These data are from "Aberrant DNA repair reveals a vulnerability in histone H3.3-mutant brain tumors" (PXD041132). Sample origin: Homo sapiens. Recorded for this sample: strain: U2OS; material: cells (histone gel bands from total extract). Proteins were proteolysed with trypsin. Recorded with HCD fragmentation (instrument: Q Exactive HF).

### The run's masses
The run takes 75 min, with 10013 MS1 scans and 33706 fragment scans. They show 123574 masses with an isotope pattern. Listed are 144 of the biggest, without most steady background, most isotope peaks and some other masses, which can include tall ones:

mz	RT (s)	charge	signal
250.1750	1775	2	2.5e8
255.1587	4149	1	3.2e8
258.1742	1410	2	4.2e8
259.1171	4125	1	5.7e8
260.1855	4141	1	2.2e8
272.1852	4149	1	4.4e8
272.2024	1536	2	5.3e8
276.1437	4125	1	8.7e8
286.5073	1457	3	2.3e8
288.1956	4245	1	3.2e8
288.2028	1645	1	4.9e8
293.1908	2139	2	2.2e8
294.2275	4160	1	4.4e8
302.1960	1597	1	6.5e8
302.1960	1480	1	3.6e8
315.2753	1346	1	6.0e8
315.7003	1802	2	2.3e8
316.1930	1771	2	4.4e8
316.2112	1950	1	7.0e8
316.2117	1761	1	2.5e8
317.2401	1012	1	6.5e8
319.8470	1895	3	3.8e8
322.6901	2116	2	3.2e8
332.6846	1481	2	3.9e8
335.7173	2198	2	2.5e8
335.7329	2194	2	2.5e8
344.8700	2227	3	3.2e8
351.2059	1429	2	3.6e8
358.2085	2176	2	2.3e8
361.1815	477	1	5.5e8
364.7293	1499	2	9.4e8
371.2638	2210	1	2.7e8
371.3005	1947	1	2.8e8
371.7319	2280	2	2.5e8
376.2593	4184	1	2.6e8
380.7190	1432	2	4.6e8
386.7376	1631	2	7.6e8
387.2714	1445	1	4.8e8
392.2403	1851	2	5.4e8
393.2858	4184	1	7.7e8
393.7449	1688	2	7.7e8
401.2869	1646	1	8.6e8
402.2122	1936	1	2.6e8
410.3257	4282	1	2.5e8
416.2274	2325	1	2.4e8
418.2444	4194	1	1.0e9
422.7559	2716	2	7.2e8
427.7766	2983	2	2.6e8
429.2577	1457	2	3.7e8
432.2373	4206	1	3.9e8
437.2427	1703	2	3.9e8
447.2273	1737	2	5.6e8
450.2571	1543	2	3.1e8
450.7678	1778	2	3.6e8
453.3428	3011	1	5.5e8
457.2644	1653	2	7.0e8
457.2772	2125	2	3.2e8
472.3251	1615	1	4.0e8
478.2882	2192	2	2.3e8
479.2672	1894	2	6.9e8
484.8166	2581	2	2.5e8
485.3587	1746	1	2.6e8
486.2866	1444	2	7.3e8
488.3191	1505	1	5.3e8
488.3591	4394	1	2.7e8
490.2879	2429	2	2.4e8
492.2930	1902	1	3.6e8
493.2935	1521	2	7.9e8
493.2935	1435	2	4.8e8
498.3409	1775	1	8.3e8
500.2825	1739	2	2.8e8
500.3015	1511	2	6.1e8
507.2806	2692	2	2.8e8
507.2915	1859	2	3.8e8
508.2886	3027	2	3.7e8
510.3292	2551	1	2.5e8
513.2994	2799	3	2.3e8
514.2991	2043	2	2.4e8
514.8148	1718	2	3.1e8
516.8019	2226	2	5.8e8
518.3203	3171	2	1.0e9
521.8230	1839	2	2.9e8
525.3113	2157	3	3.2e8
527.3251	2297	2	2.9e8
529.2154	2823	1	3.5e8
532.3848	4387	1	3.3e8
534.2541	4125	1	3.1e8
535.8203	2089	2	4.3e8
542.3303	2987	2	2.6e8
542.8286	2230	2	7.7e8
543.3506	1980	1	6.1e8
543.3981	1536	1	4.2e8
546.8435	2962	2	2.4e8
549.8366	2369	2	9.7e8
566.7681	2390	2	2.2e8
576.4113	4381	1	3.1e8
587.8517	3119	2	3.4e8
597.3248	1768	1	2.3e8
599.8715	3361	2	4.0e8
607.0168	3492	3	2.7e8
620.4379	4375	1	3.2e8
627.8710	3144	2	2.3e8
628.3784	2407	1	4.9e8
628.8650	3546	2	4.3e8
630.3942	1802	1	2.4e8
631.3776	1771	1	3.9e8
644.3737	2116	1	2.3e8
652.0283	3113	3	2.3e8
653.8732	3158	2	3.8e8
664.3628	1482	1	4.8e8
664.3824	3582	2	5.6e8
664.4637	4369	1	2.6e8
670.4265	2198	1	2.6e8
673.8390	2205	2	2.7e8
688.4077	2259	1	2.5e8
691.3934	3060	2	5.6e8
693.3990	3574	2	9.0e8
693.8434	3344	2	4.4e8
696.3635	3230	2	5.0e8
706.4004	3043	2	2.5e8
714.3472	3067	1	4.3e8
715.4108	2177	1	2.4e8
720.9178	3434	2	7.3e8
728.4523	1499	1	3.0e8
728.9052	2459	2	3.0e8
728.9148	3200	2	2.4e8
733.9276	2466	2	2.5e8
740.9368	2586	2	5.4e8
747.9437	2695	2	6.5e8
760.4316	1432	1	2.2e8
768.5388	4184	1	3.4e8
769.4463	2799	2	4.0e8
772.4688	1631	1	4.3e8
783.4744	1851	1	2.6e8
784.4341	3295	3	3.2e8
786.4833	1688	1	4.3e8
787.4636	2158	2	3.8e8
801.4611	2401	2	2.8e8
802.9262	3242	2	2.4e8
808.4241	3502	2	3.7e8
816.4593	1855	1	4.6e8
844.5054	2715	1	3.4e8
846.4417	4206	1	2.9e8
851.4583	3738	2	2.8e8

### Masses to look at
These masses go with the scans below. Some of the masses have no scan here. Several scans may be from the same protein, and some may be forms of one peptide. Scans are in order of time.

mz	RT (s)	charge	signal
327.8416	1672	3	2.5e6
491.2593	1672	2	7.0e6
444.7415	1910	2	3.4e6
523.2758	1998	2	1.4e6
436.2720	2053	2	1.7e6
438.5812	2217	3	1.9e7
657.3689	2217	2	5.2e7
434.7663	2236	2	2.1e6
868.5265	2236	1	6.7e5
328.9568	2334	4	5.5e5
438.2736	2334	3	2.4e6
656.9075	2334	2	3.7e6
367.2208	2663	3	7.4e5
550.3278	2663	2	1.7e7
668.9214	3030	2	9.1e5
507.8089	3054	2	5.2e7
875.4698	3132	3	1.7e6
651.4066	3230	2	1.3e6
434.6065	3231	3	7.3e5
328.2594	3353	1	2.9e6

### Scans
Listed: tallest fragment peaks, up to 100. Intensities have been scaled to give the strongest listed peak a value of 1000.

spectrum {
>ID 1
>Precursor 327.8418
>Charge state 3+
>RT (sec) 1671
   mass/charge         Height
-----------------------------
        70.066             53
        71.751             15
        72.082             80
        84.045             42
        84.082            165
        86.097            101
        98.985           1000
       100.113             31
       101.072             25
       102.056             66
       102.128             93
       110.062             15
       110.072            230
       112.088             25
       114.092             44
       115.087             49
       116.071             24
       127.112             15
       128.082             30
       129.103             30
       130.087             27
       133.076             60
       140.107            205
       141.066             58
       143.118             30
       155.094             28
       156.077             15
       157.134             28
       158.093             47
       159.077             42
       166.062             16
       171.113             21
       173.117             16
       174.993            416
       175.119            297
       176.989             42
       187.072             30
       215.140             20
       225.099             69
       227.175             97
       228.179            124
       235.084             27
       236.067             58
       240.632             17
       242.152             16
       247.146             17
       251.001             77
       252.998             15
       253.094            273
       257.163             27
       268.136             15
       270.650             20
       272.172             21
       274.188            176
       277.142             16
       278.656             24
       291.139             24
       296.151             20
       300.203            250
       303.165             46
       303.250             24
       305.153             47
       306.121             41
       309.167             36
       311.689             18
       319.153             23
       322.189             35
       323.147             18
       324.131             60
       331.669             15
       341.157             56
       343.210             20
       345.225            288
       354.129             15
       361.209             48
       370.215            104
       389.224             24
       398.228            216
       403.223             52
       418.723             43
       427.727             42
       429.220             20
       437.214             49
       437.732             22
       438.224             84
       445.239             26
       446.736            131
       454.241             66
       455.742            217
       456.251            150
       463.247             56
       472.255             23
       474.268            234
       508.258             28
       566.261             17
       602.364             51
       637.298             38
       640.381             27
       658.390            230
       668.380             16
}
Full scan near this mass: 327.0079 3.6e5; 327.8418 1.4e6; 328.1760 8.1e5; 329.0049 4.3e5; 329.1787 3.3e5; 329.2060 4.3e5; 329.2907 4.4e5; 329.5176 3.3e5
Peptide matches:
1. ADHK(+56.03)EAVR	90%
Assignments: y1 (175.119) | y2 (274.188) | y3 (345.225) | y3^2 (173.117) | y4 (474.268) | y5 (658.390) | y6^2 (398.228) | y7^2 (455.742) | b2 (187.072) | b3 (324.131) | b4 (508.258) | b5 (637.298) | b5^2 (319.153) | y1-17 (158.093) | y2-17 (257.163) | y5-18 (640.381) | y6-18^2 (389.224) | y7-18^2 (446.736) | b3-18 (306.121) | a2 (159.077) | int DHK(+56.03) (437.214) | int DHK(+56.03)E (566.261) | immonium V (72.082) | immonium E-18 (84.045) | immonium E (102.056) | immonium H (110.072) | immonium R-17 (112.088)

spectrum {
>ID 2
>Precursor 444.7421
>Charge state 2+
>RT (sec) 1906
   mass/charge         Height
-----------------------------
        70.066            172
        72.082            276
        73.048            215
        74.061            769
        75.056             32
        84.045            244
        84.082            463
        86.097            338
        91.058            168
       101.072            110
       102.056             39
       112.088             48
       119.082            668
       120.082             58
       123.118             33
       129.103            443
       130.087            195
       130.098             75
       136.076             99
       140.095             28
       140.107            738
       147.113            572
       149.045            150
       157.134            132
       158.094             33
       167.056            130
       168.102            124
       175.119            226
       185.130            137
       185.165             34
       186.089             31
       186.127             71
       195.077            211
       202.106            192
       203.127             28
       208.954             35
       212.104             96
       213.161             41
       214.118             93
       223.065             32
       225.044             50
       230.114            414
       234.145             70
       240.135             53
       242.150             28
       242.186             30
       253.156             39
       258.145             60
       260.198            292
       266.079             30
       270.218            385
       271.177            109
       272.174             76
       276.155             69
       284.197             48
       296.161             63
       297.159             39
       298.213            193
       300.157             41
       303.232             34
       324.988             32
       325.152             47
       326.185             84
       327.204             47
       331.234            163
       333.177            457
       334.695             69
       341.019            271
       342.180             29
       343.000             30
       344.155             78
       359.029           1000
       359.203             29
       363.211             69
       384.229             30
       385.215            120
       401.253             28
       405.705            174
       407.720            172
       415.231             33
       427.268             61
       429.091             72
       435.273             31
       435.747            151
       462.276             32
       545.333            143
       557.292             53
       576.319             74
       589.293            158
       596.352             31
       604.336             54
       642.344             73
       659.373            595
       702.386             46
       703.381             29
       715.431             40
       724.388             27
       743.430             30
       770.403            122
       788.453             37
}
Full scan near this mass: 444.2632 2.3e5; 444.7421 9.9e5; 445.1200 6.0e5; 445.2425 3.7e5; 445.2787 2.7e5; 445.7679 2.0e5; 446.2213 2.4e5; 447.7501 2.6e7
Peptide matches:
1. TQNVLGEK	98%
Assignments: y1 (147.113) | y2 (276.155) | y3 (333.177) | y5 (545.333) | y6 (659.373) | b2 (230.114) | b3 (344.155) | y1-18 (129.103) | y1-17 (130.087) | y2-18 (258.145) | y6-17 (642.344) | y7-17 (770.403) | y7-18^2 (385.215) | b2-18 (212.104) | a1 (74.061) | int LGE (300.157) | int NVL (327.204) | int QNV (342.180) | immonium V (72.082) | immonium E-18 (84.045) | immonium K-17 (84.082) | immonium L/I (86.097) | immonium Q (101.072) | immonium E (102.056)

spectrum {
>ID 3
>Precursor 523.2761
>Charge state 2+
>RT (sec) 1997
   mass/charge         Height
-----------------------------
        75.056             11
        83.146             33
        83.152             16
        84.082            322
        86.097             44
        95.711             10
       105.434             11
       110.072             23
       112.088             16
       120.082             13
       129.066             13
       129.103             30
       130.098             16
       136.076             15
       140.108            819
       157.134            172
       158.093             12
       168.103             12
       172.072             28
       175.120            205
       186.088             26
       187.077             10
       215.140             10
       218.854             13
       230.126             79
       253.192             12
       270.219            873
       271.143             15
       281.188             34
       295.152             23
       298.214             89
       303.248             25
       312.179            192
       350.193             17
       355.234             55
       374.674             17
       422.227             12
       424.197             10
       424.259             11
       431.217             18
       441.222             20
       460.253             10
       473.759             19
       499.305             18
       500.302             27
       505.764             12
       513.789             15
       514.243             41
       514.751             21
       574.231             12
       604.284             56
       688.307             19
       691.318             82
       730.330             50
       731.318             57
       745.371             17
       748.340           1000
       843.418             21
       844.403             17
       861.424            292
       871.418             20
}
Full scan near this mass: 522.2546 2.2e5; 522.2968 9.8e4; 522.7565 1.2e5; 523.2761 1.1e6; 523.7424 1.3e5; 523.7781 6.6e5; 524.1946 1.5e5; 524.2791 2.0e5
Peptide matches:
1. K(+56.03)LGSYEHR	70%
2. (+56.03)-KLGSYEHR	20%
These differ only in where the modification sits.
Assignments (best match): y1 (175.120) | y2 (312.179) | y3 (441.222) | y4 (604.284) | y5 (691.318) | y6 (748.340) | y6^2 (374.674) | y7 (861.424) | y7^2 (431.217) | b2 (298.214) | b3 (355.234) | y1-17 (158.093) | y2-17 (295.152) | y3-17 (424.197) | y6-18 (730.330) | y6-17 (731.318) | y7-18 (843.418) | y7-17 (844.403) | b2-17 (281.188) | b4-18 (424.259) | a1 (157.134) | a2 (270.219) | immonium L/I (86.097) | immonium H (110.072) | immonium R-17 (112.088) | immonium Y (136.076)

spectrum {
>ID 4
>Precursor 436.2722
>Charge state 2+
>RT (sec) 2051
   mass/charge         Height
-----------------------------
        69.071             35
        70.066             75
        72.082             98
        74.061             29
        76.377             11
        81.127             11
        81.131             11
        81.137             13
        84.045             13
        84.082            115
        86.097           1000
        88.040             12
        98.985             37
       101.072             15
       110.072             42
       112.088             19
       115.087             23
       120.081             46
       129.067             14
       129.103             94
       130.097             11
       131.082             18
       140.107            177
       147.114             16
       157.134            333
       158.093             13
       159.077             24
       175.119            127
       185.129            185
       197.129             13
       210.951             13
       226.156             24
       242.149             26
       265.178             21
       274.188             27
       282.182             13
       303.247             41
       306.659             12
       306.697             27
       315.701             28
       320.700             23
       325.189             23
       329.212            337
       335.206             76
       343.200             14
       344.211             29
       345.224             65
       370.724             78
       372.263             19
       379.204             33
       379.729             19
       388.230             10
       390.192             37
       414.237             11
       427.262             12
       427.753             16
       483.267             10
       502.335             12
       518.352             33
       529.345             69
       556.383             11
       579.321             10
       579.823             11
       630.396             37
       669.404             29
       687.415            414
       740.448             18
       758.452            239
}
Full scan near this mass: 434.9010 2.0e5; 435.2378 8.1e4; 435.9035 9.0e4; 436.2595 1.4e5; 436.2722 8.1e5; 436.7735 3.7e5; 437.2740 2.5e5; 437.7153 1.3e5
Peptide matches:
1. IAGTK(+56.03)AVR	90%
Assignments: y1 (175.119) | y2 (274.188) | y3 (345.224) | y4 (529.345) | y4^2 (265.178) | y5 (630.396) | y5^2 (315.701) | y6 (687.415) | y6^2 (344.211) | y7 (758.452) | y7^2 (379.729) | b2 (185.129) | b3 (242.149) | b4 (343.200) | y1-17 (158.093) | y5-18^2 (306.697) | y6-18 (669.404) | y6-18^2 (335.206) | y7-18 (740.448) | y7-18^2 (370.724) | b4-18 (325.189) | a2 (157.134) | precursor-18^2 (427.262) | int AG-28 (101.072) | int AG (129.067) | int GT-28 (131.082) | int GT (159.077) | int AGTK(+56.03) (414.237) | immonium V (72.082) | immonium T (74.061) | immonium L/I (86.097) | immonium R-17 (112.088)

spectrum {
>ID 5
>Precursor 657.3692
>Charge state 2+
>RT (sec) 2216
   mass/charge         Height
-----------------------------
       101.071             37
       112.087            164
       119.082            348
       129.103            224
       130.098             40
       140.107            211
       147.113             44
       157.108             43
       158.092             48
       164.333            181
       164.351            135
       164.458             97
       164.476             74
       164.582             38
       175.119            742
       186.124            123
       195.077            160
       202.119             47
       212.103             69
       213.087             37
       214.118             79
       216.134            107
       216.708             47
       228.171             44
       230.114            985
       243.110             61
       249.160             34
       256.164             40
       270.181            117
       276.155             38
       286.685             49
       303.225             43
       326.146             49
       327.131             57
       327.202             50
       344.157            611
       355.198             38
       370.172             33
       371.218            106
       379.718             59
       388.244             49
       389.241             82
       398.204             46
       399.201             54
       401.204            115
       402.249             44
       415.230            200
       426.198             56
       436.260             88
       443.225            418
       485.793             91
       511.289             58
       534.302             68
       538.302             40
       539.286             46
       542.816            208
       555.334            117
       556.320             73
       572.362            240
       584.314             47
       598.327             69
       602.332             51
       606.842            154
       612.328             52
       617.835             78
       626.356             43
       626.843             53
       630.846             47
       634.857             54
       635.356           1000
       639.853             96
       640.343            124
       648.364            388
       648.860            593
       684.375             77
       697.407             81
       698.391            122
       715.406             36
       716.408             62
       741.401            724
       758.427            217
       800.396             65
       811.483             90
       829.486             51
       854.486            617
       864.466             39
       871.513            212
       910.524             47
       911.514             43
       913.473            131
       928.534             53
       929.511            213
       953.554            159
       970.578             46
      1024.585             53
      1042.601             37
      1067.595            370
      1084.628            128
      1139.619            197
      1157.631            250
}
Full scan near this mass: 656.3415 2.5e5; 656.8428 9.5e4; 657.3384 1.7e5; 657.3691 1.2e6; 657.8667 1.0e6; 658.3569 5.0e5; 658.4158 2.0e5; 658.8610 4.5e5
Relative to scan 2, the neutral mass is about 425.25 Da heavier. Recurring here: that scan's b2 and b3. Shifted by that mass: scan 2's y1 to 572.362 (y4 here), y3 to 758.427 (y6 here), y5 to 970.578 (y8 here), y6 to 1084.628 (y9 here).
Peptide matches:
1. TQNVLGEK(+56.03)GRR	90%
Assignments: y1 (175.119) | y3 (388.244) | y4 (572.362) | y6 (758.427) | y6^2 (379.718) | y7 (871.513) | y7^2 (436.260) | y8 (970.578) | y8^2 (485.793) | y9 (1084.628) | y9^2 (542.816) | y10^2 (606.842) | b2 (230.114) | b3 (344.157) | b4 (443.225) | b10 (1139.619) | y1-18 (157.108) | y1-17 (158.092) | y3-17 (371.218) | y4-17 (555.334) | y5-17 (684.375) | y6-17 (741.401) | y7-17 (854.486) | y8-17 (953.554) | y9-17 (1067.595) | y9-17^2 (534.302) | y10-17^2 (598.327) | b2-18 (212.103) | b2-17 (213.087) | b3-18 (326.146) | b3-17 (327.131) | b4-17 (426.198) | b5-18 (538.302) | b5-17 (539.286) | a2 (202.119) | a4 (415.230) | precursor-18^2 (648.364) | precursor-17^2 (648.860) | int NV-28 (186.124) | int NV (214.118) | int QN (243.110) | int VLG (270.181) | int NVL (327.202) | immonium Q (101.071) | immonium R-17 (112.087)

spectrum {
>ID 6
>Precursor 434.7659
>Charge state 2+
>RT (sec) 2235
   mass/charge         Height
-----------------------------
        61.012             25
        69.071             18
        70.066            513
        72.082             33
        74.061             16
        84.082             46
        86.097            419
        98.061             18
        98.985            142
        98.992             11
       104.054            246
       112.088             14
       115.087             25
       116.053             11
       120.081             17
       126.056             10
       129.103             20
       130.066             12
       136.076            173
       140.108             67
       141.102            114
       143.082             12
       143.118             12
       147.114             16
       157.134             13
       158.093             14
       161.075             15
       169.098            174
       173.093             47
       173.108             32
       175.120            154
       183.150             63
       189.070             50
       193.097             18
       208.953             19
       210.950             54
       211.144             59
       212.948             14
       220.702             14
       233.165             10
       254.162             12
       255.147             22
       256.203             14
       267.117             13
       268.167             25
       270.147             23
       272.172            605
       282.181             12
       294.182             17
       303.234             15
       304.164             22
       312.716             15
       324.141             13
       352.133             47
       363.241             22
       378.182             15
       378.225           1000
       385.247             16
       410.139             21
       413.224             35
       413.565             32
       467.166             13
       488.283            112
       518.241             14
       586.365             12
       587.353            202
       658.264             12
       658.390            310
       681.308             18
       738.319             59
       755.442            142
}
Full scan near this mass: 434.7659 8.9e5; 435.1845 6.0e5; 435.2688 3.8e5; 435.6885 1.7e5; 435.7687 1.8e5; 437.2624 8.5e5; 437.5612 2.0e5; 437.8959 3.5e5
Peptide matches:
1. IPAVK(+56.03)ER	90%
Assignments: y1 (175.120) | y2 (304.164) | y3 (488.283) | y4 (587.353) | y4^2 (294.182) | y5 (658.390) | y6 (755.442) | y6^2 (378.225) | b2 (211.144) | b3 (282.181) | y1-17 (158.093) | b4-18 (363.241) | a2 (183.150) | int PA-28 (141.102) | int PA (169.098) | int PAV (268.167) | immonium P (70.066) | immonium V (72.082) | immonium L/I (86.097) | immonium R-17 (112.088)

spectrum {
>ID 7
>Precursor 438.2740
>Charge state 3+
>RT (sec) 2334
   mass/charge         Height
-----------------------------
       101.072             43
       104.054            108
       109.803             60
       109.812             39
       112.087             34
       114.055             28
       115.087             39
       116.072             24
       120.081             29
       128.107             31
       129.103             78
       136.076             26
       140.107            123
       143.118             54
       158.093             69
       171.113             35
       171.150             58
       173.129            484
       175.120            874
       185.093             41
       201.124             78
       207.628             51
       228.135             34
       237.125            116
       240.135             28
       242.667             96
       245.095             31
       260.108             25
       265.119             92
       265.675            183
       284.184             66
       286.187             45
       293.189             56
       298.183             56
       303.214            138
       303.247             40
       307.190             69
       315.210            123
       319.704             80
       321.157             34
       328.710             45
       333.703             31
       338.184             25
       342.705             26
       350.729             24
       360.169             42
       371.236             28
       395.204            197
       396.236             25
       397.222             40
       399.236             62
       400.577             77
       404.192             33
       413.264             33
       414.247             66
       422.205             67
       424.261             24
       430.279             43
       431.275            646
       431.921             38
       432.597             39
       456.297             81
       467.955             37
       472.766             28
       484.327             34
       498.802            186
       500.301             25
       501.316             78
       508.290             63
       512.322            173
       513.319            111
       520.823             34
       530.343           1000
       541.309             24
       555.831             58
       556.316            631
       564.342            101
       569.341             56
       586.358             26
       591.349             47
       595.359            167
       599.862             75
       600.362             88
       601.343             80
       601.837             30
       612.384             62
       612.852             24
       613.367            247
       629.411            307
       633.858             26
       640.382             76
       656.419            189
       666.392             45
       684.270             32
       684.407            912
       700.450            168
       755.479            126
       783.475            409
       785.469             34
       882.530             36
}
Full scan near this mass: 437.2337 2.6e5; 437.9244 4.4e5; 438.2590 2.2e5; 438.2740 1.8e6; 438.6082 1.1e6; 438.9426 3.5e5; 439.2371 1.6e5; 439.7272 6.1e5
Peptide matches:
1. IRELTAVVQKR	99%
Assignments: y1 (175.120) | y2 (303.214) | y3 (431.275) | y4 (530.343) | y4^2 (265.675) | y5 (629.411) | y5^2 (315.210) | y6 (700.450) | y6^2 (350.729) | y10^2 (600.362) | y10^3 (400.577) | b3 (399.236) | b4 (512.322) | b5 (613.367) | b5^2 (307.190) | b6 (684.407) | b6^2 (342.705) | b7 (783.475) | y1-17 (158.093) | y2-17 (286.187) | y3-18 (413.264) | y3-17 (414.247) | y3-17^2 (207.628) | y4-17 (513.319) | y5-17 (612.384) | b5-18 (595.359) | b5-18^2 (298.183) | b6-18 (666.392) | b6-18^2 (333.703) | a3 (371.236) | a4 (484.327) | a7 (755.479) | precursor-17^3 (432.597) | int AV-28 (143.118) | int AV (171.113) | int VQ (228.135) | immonium Q (101.072) | immonium R-17 (112.087)

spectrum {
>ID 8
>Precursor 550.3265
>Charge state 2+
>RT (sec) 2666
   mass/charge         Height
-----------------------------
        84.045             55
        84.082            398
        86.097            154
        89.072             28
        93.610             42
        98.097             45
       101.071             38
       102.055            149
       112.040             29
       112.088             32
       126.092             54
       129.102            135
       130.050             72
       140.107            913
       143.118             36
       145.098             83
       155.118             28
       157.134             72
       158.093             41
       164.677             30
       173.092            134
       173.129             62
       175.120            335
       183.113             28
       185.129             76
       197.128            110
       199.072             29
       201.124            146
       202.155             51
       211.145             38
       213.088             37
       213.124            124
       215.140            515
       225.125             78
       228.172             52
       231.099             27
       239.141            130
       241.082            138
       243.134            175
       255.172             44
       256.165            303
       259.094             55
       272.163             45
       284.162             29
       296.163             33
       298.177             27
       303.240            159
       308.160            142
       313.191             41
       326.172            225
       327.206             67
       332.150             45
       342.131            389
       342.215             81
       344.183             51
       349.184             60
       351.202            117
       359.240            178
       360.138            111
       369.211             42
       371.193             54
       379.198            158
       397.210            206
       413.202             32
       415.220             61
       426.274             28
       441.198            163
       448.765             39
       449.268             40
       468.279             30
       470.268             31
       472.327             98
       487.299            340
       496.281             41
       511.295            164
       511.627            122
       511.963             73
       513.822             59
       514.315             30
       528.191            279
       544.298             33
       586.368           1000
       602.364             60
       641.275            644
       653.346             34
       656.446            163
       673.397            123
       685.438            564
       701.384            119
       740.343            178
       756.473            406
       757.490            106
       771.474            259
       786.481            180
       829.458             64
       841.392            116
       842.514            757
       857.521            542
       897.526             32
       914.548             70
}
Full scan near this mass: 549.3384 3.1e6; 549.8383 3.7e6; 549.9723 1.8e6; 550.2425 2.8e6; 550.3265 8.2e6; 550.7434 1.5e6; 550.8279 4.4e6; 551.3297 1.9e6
Peptide matches:
1. ELTAVVQK(+56.03)R	90%
Assignments: y1 (175.120) | y2 (359.240) | y3 (487.299) | y4 (586.368) | y5 (685.438) | y6 (756.473) | y7 (857.521) | b2 (243.134) | b3 (344.183) | b4 (415.220) | y1-17 (158.093) | y2-17 (342.215) | y3-17 (470.268) | b2-18 (225.125) | b3-18 (326.172) | b4-18 (397.210) | b5-18 (496.281) | a1 (102.055) | a2 (215.140) | int TAV (272.163) | immonium E-18 (84.045) | immonium L/I (86.097) | immonium Q (101.071) | immonium R-17 (112.088)

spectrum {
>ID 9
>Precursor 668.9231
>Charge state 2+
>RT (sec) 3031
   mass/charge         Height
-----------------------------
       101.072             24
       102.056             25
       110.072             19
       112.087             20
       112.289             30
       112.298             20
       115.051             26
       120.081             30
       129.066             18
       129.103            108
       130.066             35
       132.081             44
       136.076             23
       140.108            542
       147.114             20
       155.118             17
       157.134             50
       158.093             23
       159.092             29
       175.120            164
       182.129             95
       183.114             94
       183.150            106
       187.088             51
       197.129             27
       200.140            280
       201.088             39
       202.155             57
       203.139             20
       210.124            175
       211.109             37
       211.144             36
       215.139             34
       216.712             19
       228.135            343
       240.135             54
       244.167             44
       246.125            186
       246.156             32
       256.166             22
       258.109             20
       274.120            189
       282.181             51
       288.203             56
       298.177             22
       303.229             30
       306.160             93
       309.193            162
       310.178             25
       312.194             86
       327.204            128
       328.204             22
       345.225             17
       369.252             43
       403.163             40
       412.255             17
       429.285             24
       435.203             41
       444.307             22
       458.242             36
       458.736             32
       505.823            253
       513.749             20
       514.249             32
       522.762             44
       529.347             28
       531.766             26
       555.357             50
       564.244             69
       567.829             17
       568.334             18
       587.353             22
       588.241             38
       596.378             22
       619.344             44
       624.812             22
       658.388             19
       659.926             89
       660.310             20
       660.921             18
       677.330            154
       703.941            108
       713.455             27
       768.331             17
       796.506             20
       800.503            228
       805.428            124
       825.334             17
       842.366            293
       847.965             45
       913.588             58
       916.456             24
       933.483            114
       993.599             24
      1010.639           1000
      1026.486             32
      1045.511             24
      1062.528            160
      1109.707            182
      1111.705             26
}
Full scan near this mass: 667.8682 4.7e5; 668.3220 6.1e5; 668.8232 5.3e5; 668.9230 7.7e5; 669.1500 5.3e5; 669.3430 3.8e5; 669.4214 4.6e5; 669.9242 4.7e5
Peptide matches:
1. QVVPISK(+56.03)K(+56.03)VAR	90%
Assignments: y1 (175.120) | y2 (246.156) | y3 (345.225) | y4 (529.347) | y6 (800.503) | y7 (913.588) | y8 (1010.639) | y8^2 (505.823) | y9 (1109.707) | y9^2 (555.357) | b2 (228.135) | b3 (327.204) | y1-17 (158.093) | y10-17^2 (596.378) | b2-18 (210.124) | b2-17 (211.109) | b3-18 (309.193) | b3-17 (310.178) | a1 (101.072) | a2 (200.140) | int PI-28 (183.150) | int VP (197.129) | int PI (211.144) | int PIS (298.177) | int K(+56.03)K(+56.03) (369.252) | immonium R-17 (112.087)

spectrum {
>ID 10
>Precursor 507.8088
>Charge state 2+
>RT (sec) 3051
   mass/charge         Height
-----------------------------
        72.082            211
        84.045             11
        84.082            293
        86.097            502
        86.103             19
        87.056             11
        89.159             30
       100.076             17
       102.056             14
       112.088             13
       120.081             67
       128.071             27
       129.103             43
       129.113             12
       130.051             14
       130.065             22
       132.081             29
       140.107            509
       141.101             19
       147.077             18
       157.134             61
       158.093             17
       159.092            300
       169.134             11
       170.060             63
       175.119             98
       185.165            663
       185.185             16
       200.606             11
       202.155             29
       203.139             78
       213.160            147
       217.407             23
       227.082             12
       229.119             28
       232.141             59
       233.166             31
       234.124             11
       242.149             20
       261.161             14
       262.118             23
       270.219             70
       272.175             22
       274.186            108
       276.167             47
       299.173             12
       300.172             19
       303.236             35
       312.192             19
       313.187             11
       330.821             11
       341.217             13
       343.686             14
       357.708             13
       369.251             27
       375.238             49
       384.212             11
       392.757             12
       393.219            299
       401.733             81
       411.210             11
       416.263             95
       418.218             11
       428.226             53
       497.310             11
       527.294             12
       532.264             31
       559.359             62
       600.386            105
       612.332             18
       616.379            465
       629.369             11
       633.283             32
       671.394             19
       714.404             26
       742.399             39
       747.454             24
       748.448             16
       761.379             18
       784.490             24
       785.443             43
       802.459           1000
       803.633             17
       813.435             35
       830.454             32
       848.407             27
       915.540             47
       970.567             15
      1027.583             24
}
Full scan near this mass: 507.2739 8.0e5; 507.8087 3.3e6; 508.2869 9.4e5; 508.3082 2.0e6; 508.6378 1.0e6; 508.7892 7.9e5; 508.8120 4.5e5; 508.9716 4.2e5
Peptide matches:
1. VIWGK(+56.03)VTR	90%
Assignments: y1 (175.119) | y2 (276.167) | y3 (375.238) | y4 (559.359) | y5 (616.379) | y6 (802.459) | y6^2 (401.733) | y7 (915.540) | b2 (213.160) | y1-17 (158.093) | y6-17^2 (393.219) | a2 (185.165) | int GK(+56.03) (242.149) | int IW-28 (272.175) | int IW (300.172) | int GK(+56.03)V (341.217) | immonium V (72.082) | immonium L/I (86.097) | immonium R-17 (112.088) | immonium R (129.113) | immonium W (159.092)

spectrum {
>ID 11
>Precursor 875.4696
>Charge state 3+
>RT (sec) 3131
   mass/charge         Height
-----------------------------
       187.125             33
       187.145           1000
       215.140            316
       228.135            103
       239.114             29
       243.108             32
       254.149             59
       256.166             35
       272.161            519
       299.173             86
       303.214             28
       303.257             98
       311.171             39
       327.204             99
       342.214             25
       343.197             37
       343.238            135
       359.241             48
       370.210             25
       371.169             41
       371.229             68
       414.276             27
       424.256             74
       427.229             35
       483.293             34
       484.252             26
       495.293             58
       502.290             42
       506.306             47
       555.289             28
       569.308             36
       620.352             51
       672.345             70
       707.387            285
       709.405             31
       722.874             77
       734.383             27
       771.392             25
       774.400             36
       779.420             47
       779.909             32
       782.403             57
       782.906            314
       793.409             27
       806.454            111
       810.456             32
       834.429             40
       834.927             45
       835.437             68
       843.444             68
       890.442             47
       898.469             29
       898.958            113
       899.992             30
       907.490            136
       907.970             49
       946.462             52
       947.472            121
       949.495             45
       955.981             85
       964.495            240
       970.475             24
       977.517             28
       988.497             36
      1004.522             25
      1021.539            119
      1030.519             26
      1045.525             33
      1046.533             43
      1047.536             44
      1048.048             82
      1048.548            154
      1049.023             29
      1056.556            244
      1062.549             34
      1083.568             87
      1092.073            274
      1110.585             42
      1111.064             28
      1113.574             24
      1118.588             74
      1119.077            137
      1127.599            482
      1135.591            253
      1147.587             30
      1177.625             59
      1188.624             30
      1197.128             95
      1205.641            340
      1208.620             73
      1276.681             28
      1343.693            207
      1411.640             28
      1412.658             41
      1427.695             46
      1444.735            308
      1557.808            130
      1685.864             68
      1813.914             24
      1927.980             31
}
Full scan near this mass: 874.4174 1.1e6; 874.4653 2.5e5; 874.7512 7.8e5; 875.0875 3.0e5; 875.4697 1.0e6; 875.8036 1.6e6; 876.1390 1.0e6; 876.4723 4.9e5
Peptide matches:
1. TIGVAAK(+56.03)NQQITHANNTVSNFK(+56.03)R	90%
Assignments: y2 (359.241) | y3 (506.306) | y4 (620.352) | y5 (707.387) | y6 (806.454) | y7 (907.490) | y8 (1021.539) | y9 (1135.591) | y11 (1343.693) | y11^2 (672.345) | y12 (1444.735) | y12^2 (722.874) | y13 (1557.808) | y13^2 (779.420) | y14 (1685.864) | y14^2 (843.444) | y15 (1813.914) | y16 (1927.980) | y16^2 (964.495) | y17^2 (1056.556) | y18^2 (1092.073) | y19^2 (1127.599) | y21^2 (1205.641) | b2 (215.140) | b3 (272.161) | b4 (371.229) | y2-17 (342.214) | y8-17 (1004.522) | y10-18 (1188.624) | y12-17 (1427.695) | y14-18^2 (834.429) | y14-17^2 (834.927) | y15-18^2 (898.469) | y15-17^2 (898.958) | y16-17^2 (955.981) | y17-18^2 (1047.536) | y17-17^2 (1048.048) | y18-17^2 (1083.568) | y19-18^2 (1118.588) | y19-17^2 (1119.077) | y21-17^2 (1197.128) | b3-18 (254.149) | b5-18 (424.256) | b6-18 (495.293) | a2 (187.145) | a4 (343.238) | int GVA (228.135) | int TH (239.114) | int NQ (243.108) | int AK(+56.03) (256.166) | int K(+56.03)N (299.173) | int AAK(+56.03) (327.204) | int QIT (343.197) | int AK(+56.03)N (370.210) | int NQQ (371.169) | int K(+56.03)NQ (427.229) | int NQQI (484.252) | int K(+56.03)NQQ (555.289) | y17-17^2 M+1 (1048.548)

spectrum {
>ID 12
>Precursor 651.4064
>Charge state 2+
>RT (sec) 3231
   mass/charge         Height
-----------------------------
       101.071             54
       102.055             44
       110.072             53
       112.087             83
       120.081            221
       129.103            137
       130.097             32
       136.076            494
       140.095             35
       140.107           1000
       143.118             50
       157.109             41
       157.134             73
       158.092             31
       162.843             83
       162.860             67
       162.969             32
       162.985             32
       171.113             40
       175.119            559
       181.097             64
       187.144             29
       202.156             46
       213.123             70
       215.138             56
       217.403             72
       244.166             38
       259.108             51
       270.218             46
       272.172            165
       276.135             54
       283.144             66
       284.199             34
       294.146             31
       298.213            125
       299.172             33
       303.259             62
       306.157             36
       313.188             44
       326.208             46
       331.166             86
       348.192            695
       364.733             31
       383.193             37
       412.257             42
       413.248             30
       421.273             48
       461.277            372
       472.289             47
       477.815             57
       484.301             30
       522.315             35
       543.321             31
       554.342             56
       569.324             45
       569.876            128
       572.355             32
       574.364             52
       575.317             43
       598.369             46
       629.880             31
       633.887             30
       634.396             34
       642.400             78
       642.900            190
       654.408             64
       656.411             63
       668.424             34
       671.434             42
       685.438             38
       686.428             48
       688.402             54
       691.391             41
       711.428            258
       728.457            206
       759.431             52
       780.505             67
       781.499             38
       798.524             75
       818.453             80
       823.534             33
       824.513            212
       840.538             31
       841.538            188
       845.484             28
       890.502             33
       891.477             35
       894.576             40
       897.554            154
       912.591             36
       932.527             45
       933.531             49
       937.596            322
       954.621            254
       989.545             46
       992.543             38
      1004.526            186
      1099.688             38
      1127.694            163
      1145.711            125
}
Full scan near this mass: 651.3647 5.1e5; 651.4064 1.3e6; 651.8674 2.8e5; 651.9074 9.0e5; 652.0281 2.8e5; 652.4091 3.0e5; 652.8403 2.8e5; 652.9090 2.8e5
Peptide matches:
1. YK(+56.03)LLGGLAVRR	90%
Assignments: y1 (175.119) | y6 (671.434) | y7 (728.457) | y7^2 (364.733) | y8 (841.538) | y8^2 (421.273) | y9 (954.621) | y9^2 (477.815) | y10^2 (569.876) | b2 (348.192) | b3 (461.277) | b4 (574.364) | b6 (688.402) | b10 (1127.694) | y1-18 (157.109) | y1-17 (158.092) | y4-17 (484.301) | y6-17 (654.408) | y7-17 (711.428) | y8-17 (824.513) | y9-17 (937.596) | b2-17 (331.166) | precursor-18^2 (642.400) | precursor-17^2 (642.900) | int LG-28 (143.118) | int LG (171.113) | int K(+56.03)L-28 (270.218) | int LLG (284.199) | int K(+56.03)L (298.213) | int GGLA (299.172) | immonium R-17 (112.087) | immonium Y (136.076)

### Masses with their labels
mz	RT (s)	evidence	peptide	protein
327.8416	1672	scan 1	ADHK(+56.03)EAVR	NUP43
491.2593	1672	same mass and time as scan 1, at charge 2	ADHK(+56.03)EAVR	NUP43
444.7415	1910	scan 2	TQNVLGEK	RPS3
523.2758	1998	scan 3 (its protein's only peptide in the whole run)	K(+56.03)LGSYEHR (site uncertain)	ITIH2 (rests on one peptide)
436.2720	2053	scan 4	IAGTK(+56.03)AVR	SFXN4
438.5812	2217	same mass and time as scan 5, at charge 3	TQNVLGEK(+56.03)GRR	RPS3
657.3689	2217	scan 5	TQNVLGEK(+56.03)GRR	RPS3
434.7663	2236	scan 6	IPAVK(+56.03)ER	HSPH1
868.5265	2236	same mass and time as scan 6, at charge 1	IPAVK(+56.03)ER	HSPH1
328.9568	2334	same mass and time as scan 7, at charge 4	IRELTAVVQKR	RPS3
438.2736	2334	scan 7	IRELTAVVQKR	RPS3
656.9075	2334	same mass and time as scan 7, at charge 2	IRELTAVVQKR	RPS3
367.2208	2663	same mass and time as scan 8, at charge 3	ELTAVVQK(+56.03)R	RPS3
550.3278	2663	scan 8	ELTAVVQK(+56.03)R	RPS3
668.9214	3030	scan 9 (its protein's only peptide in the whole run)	QVVPISK(+56.03)K(+56.03)VAR	RRP36 (rests on one peptide)
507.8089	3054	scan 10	VIWGK(+56.03)VTR	RPL35A
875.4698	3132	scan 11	TIGVAAK(+56.03)NQQITHANNTVSNFK(+56.03)R	HSPH1
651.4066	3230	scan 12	YK(+56.03)LLGGLAVRR	RPS3
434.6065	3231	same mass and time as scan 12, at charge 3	YK(+56.03)LLGGLAVRR	RPS3
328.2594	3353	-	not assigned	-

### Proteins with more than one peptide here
- Scans 2, 5, 7, 8 and 12: 5 peptides of Small ribosomal subunit protein uS3 (RPS3, P23396). These scans cover residues 55-76 and 107-117 of its 243 residues.
- Scans 6 and 11: 2 peptides of Heat shock protein 105 kDa (HSPH1, Q92598). These scans cover residues 47-69 and 347-353 of its 858 residues.